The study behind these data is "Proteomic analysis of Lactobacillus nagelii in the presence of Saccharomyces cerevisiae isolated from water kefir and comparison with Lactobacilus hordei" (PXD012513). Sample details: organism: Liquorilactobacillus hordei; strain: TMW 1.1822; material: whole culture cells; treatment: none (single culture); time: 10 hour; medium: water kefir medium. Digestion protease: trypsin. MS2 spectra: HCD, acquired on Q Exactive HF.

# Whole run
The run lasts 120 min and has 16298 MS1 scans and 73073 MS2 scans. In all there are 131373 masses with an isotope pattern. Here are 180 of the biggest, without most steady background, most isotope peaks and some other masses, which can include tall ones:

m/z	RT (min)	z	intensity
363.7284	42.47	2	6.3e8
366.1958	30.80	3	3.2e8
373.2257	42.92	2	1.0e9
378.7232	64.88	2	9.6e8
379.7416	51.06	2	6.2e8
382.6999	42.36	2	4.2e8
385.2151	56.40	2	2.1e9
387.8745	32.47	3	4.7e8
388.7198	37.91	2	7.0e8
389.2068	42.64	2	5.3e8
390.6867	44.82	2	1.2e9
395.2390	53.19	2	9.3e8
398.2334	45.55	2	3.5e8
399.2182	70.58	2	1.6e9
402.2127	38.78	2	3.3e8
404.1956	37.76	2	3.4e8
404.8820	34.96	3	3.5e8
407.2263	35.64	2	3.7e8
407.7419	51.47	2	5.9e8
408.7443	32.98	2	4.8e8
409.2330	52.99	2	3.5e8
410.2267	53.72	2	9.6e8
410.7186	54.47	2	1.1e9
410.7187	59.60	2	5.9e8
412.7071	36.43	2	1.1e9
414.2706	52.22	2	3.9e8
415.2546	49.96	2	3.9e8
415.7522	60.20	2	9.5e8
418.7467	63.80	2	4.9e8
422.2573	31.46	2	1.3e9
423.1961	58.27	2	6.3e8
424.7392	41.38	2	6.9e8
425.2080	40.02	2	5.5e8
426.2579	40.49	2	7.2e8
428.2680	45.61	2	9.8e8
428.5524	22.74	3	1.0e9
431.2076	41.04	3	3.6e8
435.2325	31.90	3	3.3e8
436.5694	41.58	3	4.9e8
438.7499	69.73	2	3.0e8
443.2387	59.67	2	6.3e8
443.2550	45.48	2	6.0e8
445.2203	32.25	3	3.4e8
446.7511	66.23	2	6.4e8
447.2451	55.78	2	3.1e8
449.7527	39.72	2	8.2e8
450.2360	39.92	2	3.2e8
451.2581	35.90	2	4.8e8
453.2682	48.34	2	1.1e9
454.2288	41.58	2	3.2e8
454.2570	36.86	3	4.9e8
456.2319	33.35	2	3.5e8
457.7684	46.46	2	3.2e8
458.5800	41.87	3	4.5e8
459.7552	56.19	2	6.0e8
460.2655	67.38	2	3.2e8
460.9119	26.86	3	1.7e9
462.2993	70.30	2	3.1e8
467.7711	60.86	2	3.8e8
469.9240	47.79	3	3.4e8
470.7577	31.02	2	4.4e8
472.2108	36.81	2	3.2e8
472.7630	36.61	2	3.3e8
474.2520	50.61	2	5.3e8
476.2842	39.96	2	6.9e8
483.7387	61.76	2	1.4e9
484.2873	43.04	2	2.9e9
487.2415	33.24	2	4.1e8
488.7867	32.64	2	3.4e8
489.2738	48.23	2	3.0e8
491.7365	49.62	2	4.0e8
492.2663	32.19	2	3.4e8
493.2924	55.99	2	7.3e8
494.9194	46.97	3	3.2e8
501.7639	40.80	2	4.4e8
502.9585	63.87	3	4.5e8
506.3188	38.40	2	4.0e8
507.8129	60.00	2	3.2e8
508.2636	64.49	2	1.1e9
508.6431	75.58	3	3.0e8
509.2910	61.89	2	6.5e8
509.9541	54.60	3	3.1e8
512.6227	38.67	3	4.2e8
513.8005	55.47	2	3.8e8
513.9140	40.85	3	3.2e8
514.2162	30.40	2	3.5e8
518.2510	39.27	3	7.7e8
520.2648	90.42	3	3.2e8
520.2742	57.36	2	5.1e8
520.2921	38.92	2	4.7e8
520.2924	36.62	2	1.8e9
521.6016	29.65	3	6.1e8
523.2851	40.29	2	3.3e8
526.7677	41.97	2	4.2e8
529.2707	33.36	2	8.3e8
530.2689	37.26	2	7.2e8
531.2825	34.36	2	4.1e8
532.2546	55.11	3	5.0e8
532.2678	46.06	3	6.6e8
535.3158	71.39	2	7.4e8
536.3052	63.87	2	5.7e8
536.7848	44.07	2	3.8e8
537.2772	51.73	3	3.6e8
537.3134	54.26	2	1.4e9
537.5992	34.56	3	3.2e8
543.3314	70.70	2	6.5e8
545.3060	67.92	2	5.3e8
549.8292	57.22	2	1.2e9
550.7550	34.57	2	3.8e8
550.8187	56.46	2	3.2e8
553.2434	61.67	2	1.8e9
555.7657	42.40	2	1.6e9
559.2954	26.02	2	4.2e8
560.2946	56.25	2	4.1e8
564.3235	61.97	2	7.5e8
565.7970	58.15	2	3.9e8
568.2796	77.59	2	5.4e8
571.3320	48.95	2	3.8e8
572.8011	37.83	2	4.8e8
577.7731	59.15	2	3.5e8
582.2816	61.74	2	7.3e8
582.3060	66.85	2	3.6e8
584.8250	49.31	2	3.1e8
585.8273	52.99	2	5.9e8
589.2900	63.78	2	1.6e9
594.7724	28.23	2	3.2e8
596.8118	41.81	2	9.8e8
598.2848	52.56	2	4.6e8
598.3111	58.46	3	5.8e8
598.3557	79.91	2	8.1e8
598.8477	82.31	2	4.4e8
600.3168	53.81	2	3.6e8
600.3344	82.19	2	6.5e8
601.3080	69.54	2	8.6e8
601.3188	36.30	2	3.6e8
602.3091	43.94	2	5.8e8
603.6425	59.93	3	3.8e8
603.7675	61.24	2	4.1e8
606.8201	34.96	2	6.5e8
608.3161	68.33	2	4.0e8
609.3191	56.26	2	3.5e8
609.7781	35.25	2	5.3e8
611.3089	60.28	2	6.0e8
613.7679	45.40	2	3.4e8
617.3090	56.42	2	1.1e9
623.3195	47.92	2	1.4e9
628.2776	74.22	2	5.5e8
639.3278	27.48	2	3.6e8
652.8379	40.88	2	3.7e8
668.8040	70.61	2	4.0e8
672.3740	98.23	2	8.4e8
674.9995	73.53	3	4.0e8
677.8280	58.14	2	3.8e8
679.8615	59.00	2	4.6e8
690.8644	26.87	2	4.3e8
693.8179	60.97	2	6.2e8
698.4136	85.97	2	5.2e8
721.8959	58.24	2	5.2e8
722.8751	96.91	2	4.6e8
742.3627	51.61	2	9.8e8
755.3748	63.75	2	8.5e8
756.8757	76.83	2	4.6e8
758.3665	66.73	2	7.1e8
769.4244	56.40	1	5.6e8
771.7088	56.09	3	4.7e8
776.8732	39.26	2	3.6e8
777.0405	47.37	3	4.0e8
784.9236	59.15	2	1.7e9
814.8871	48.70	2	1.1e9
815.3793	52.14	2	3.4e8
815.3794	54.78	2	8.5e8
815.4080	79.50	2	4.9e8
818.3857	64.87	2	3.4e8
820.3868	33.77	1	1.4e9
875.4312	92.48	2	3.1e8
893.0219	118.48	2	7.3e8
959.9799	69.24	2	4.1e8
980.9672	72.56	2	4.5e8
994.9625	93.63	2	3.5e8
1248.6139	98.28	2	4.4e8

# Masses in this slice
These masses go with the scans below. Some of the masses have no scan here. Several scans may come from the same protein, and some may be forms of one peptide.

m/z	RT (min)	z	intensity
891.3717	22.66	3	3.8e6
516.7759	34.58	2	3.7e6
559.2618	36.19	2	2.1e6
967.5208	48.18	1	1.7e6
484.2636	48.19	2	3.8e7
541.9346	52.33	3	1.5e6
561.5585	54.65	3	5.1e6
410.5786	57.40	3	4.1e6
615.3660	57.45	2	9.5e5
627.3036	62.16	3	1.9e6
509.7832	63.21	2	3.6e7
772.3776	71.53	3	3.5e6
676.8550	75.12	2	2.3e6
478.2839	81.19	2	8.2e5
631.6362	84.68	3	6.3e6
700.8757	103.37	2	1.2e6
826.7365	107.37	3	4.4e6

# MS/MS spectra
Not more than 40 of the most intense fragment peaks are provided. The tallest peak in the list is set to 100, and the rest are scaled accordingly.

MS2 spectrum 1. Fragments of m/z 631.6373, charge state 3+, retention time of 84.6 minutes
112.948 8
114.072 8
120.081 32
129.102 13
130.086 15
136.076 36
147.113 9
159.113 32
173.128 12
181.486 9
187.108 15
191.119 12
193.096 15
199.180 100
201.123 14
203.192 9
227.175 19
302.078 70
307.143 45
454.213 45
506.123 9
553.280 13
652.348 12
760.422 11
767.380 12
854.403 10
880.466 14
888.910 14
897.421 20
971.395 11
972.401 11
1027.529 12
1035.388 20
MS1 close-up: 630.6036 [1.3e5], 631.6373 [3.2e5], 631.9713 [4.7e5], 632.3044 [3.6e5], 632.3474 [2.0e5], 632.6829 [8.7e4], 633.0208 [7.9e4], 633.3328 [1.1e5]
Fragment matches: 307.143 (y2), 454.213 (y3), 159.113 (a2), 120.081 (imm(F)), 897.421 (y15(2+)), 130.086 (y1-17), 187.108 (b2), 888.910 (y15-17(2+)), 880.466 (y7), 553.280 (y4), 129.102 (y1-18), 652.348 (y5), 767.380 (y6), 1027.529 (y8), 147.113 (y1)
Proposed sequence: VSNQENGHFLDVVFC(+57.02)K
Confidence: very strong, 99%
Alternatives: none

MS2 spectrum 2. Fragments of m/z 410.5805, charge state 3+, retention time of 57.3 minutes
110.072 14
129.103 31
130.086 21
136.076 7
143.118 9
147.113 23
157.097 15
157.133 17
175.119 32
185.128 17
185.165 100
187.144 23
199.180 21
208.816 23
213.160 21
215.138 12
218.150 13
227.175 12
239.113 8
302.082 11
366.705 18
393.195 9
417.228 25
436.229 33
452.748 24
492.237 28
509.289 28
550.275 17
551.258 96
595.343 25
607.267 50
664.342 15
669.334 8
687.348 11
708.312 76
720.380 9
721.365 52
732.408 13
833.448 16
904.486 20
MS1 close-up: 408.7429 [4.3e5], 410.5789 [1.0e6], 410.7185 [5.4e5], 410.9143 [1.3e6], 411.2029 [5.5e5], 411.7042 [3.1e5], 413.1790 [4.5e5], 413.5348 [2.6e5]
Fragment matches: 185.165 (a2), 129.103 (y1-18), 509.289 (y9(2+)), 595.343 (y5), 417.228 (y7(2+)), 452.748 (y8(2+)), 147.113 (y1), 213.160 (b2), 130.086 (y1-17), 904.486 (y8), 366.705 (y6(2+)), 833.448 (y7), 110.072 (imm(H)), 218.150 (y2), 732.408 (y6), 136.076 (imm(Y))
Proposed sequence: VIIATHYTLAK
Confidence: very strong, 99%
Alternatives: none

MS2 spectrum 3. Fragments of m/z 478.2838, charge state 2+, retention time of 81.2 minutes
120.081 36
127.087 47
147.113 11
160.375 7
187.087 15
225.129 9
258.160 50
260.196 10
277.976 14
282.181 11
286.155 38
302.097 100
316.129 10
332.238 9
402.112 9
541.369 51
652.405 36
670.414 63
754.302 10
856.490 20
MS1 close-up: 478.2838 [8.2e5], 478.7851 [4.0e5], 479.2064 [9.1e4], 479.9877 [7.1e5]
Fragment matches: 670.414 (y6), 541.369 (y5), 258.160 (a2), 286.155 (b2), 652.405 (y6-18), 856.490 (y7), 147.113 (y1), 282.181 (internal-PIA), 316.129 (internal-WE), 260.196 (y2)
Proposed sequence: VWEPIALK
Confidence: very strong, 99%
Alternatives: none

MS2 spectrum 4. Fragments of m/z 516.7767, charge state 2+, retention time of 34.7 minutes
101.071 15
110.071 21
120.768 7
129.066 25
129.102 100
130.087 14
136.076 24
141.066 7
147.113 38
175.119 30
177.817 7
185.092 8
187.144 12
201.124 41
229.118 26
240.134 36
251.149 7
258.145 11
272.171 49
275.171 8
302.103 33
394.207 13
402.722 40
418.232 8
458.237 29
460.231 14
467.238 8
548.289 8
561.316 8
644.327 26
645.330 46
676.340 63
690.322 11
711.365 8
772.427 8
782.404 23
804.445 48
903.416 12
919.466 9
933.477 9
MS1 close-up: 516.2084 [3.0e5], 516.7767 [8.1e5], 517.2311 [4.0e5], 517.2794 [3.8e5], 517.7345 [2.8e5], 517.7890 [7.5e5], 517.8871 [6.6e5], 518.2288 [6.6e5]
Fragment matches: 676.340 (y5), 804.445 (y6), 201.124 (a2), 402.722 (y6(2+)), 175.119 (y1), 458.237 (y7-18(2+)), 229.118 (b2), 394.207 (y6-17(2+)), 933.477 (y7), 561.316 (y4), 467.238 (y7(2+))
Proposed sequence: VEKDTVWR
Confidence: strong, 85%
Alternatives: none

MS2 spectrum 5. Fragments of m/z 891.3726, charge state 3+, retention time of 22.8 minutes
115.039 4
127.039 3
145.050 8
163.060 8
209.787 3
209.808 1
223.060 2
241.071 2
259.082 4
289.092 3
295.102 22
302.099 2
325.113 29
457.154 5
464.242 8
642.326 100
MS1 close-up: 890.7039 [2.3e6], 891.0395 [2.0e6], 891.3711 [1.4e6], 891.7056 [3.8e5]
Fragment matches: -
Proposed sequence: not identified

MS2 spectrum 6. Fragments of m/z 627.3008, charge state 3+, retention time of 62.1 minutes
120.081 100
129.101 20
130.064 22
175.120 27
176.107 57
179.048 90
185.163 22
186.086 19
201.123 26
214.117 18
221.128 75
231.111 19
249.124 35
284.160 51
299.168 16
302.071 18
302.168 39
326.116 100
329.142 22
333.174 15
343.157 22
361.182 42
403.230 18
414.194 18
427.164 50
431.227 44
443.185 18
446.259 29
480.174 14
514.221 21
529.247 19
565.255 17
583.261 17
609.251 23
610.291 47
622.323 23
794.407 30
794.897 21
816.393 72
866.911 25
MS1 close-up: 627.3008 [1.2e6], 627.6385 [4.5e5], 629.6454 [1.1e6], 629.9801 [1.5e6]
Fragment matches: 120.081 (imm(F)), 221.128 (a2), 816.393 (y16(2+)), 249.124 (b2), 446.259 (y4), 866.911 (y17(2+)), 622.323 (y12(2+)), 129.101 (y1-18), 231.111 (b2-18), 333.174 (y3)
Proposed sequence: FTSGEDPTKGIDADIGEK
Confidence: strong, 90%
Alternatives: none

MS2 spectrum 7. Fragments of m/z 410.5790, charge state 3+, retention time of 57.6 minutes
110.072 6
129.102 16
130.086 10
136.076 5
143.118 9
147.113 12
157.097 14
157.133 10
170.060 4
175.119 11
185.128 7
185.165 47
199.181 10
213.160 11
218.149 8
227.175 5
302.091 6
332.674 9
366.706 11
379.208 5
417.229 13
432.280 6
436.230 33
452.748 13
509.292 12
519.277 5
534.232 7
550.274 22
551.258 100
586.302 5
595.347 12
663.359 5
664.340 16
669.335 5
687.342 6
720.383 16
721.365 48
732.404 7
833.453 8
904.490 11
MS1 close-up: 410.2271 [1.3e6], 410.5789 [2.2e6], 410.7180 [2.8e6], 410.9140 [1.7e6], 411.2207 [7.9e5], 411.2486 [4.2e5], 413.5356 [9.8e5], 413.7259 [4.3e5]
Same precursor as scan 2 and at about the same time. The peaks in common include scan 2's y5, y6, y6(2+), y7, y7(2+), y8, y8(2+) and y9(2+).
Fragment matches: 185.165 (a2), 129.102 (y1-18), 452.748 (y8(2+)), 417.229 (y7(2+)), 147.113 (y1), 595.347 (y5), 509.292 (y9(2+)), 904.490 (y8), 366.706 (y6(2+)), 213.160 (b2), 130.086 (y1-17), 833.453 (y7), 218.149 (y2), 732.404 (y6), 432.280 (y4), 110.072 (imm(H)), 136.076 (imm(Y))
Proposed sequence: VIIATHYTLAK
Confidence: very strong, 99%
Alternatives: none

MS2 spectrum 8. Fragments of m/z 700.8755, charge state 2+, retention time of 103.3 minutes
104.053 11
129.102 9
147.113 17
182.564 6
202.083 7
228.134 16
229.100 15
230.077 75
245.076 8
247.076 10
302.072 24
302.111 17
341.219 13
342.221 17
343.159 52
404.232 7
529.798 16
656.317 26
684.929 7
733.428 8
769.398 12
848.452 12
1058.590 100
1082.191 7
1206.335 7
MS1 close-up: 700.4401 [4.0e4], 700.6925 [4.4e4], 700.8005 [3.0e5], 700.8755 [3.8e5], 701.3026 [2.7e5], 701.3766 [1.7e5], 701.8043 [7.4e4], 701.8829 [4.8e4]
Fragment matches: 1058.590 (y9), 230.077 (b2), 343.159 (b3), 147.113 (y1), 228.134 (internal-IN), 529.798 (y9(2+)), 341.219 (internal-INI), 848.452 (y7), 104.053 (imm(M)), 129.102 (y1-18), 202.083 (a2)
Proposed sequence: NDLPINITEMIK
Confidence: moderate, 80%
Alternatives: none

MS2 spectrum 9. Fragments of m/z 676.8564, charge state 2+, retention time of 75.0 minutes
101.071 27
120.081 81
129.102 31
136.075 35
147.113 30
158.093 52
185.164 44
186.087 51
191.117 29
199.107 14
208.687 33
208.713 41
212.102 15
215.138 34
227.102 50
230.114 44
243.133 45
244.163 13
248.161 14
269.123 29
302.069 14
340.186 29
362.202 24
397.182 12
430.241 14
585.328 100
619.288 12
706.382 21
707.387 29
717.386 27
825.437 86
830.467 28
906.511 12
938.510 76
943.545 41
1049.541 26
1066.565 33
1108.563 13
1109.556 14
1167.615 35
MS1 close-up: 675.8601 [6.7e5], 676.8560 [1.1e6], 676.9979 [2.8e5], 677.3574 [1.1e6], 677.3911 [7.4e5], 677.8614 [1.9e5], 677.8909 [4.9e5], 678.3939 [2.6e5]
Fragment matches: 825.437 (y7), 120.081 (imm(F)), 938.510 (y8), 158.093 (a2), 186.087 (b2), 1167.615 (y10), 1066.565 (y9), 129.102 (y1-18), 147.113 (y1), 269.123 (b3-18), 101.071 (imm(Q)), 1049.541 (y9-17), 248.161 (y2), 397.182 (b4-18)
Proposed sequence: NATQIFTEVTTK
Confidence: very strong, 99%
Alternatives: none

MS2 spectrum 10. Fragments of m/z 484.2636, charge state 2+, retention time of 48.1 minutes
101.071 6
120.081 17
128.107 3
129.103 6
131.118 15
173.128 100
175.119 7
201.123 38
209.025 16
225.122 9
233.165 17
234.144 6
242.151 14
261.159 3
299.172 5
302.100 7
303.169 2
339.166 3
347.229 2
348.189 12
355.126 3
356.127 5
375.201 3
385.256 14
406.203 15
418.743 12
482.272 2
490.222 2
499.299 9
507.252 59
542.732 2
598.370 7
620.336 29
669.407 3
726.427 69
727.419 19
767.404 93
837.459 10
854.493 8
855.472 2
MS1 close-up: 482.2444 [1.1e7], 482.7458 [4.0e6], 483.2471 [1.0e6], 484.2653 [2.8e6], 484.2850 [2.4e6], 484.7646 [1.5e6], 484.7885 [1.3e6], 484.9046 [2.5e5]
Fragment matches: 173.128 (a2), 767.404 (y7), 507.252 (y5), 201.123 (b2), 620.336 (y6), 233.165 (internal-FI-28), 120.081 (imm(F)), 406.203 (y4), 348.189 (b3), 175.119 (y1), 261.159 (internal-FI), 375.201 (y7-18(2+)), 490.222 (y5-17)
Proposed sequence: TVFITGSSR
Confidence: very strong, 99%
Alternatives: none

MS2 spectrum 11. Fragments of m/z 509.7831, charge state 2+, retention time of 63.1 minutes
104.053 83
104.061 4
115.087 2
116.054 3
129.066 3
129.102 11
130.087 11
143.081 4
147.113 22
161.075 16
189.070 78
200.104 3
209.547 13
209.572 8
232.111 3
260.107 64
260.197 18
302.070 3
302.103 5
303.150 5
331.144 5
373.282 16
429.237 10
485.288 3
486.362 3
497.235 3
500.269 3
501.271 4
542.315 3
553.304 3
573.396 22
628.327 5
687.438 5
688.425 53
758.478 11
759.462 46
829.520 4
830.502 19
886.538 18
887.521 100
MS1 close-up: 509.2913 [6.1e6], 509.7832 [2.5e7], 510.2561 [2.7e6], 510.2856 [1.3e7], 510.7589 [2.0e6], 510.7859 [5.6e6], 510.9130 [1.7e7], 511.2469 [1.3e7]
Fragment matches: -
Proposed sequence: no confident match

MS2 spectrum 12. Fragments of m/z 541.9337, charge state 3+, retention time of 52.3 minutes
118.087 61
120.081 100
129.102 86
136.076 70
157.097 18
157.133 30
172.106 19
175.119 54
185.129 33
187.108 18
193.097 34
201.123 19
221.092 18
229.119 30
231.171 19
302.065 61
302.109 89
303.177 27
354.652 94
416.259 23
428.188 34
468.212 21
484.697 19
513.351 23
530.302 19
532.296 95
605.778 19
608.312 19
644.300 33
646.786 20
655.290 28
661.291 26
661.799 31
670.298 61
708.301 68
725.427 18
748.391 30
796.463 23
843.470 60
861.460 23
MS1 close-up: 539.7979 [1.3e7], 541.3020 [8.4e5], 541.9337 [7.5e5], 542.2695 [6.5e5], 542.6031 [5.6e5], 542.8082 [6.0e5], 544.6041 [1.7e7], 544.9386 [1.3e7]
Fragment matches: -
Proposed sequence: no peptide assigned

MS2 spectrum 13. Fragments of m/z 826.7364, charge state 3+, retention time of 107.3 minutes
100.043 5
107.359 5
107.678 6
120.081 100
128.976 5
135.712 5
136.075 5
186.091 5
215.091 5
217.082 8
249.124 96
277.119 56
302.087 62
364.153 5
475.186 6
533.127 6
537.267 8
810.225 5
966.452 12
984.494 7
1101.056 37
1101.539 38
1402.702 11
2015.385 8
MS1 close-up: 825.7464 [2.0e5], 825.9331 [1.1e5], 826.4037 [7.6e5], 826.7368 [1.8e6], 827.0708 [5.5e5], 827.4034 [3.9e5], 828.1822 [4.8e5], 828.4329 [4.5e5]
Fragment matches: 120.081 (imm(F)), 249.124 (a2), 277.119 (b2), 1101.056 (y19(2+)), 966.452 (y8), 1402.702 (y12), 217.082 (internal-ES), 537.267 (y4), 984.494 (y17-17(2+)), 475.186 (b4-18), 364.153 (b3)
Proposed sequence: FESEQLNNLHSLVSNLDENFK via the M+1 peak
Confidence: moderate, 80%
Alternatives: none

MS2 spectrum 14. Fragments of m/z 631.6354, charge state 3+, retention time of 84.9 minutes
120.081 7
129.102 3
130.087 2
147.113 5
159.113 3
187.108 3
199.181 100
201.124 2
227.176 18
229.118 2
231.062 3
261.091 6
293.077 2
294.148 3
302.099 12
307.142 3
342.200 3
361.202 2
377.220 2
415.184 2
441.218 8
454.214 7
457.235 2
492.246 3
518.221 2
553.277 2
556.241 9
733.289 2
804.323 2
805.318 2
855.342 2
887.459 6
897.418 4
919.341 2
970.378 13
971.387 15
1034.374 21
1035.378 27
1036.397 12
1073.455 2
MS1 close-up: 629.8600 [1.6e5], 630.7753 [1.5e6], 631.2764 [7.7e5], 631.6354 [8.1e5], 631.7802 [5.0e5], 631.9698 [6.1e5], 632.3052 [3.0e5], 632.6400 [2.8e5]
Same precursor as scan 1 and at about the same time. Shared peaks include scan 1's b2, y1, y2, y3, y4 and y15(2+).
Fragment matches: 454.214 (y3), 120.081 (imm(F)), 147.113 (y1), 897.418 (y15(2+)), 129.102 (y1-18), 307.142 (y2), 159.113 (a2), 187.108 (b2), 130.087 (y1-17), 553.277 (y4)
Proposed sequence: VSNQENGHFLDVVFC(+57.02)K
Confidence: strong, 90%
Alternatives: none

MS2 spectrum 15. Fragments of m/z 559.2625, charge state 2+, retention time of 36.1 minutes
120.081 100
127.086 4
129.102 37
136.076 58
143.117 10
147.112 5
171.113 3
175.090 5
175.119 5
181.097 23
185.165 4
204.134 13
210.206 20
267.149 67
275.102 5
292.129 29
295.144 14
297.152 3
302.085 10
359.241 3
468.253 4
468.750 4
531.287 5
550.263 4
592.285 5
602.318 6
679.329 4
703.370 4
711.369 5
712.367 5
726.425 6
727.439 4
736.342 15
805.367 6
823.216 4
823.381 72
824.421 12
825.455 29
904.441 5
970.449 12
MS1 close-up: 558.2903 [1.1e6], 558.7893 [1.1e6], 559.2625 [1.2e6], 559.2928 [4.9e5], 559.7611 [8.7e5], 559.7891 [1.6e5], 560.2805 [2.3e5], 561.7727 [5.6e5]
Fragment matches: 120.081 (imm(F)), 823.381 (y8), 267.149 (a2), 129.102 (y1-18), 292.129 (internal-FSG), 736.342 (y7), 295.144 (b2), 970.449 (y9), 805.367 (y8-18), 592.285 (y5), 147.112 (y1), 679.329 (y6), 550.263 (prec-18(2+))
Proposed sequence: FFSGSENTTK
Confidence: very strong, 99%
Alternatives: none

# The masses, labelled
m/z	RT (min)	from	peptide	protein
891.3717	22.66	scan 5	not assigned	-
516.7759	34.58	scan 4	VEKDTVWR	Uncharacterized protein (A0A3Q8CKS1)
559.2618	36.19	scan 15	FFSGSENTTK	ABC transporter substrate-binding protein (A0A3Q8C8I6)
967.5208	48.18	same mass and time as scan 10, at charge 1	TVFITGSSR	3-oxoacyl-[acyl-carrier-protein] reductase (A0A3Q8CLK0)
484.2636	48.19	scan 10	TVFITGSSR	3-oxoacyl-[acyl-carrier-protein] reductase (A0A3Q8CLK0)
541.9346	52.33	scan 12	not assigned	-
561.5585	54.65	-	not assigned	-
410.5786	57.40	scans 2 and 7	VIIATHYTLAK	PTS EIIA type-4 domain-containing protein (A0A3S6QSH2)
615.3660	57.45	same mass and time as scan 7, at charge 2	VIIATHYTLAK	PTS EIIA type-4 domain-containing protein (A0A3S6QSH2)
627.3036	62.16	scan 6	FTSGEDPTKGIDADIGEK	Stress response regulator gls24 homolog (A0A3S6QVB2)
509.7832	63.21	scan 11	not assigned	-
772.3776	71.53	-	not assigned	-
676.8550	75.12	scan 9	NATQIFTEVTTK	Stress response regulator gls24 homolog (A0A3S6QVB2)
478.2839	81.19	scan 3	VWEPIALK	ABC transporter substrate-binding protein (A0A3Q8C8I6)
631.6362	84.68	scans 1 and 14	VSNQENGHFLDVVFC(+57.02)K	Uncharacterized protein (A0A3Q8CKS1)
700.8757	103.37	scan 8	NDLPINITEMIK (uncertain)	PTS EIIA type-4 domain-containing protein (A0A3S6QSH2), if the peptide is right
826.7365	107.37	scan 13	FESEQLNNLHSLVSNLDENFK via the M+1 peak (uncertain)	Uncharacterized protein (A0A3Q8CKS1), if the peptide is right

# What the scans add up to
- Scans 1, 4 and 14: 2 peptides of Uncharacterized protein (BSQ49_09965, A0A3Q8CKS1, Liquorilactobacillus hordei). These scans cover residues 13-36 of its 100 residues. Scan 13 may belong here too.
- Scans 3 and 15: 2 peptides of ABC transporter substrate-binding protein (BSQ49_01140, A0A3Q8C8I6, Liquorilactobacillus hordei). These scans cover residues 123-132 and 383-390 of its 411 residues.
- Scans 6 and 9: 2 peptides of Stress response regulator gls24 homolog (BSQ49_08010, A0A3S6QVB2, Liquorilactobacillus hordei). These scans cover residues 49-66 and 81-92 of its 127 residues.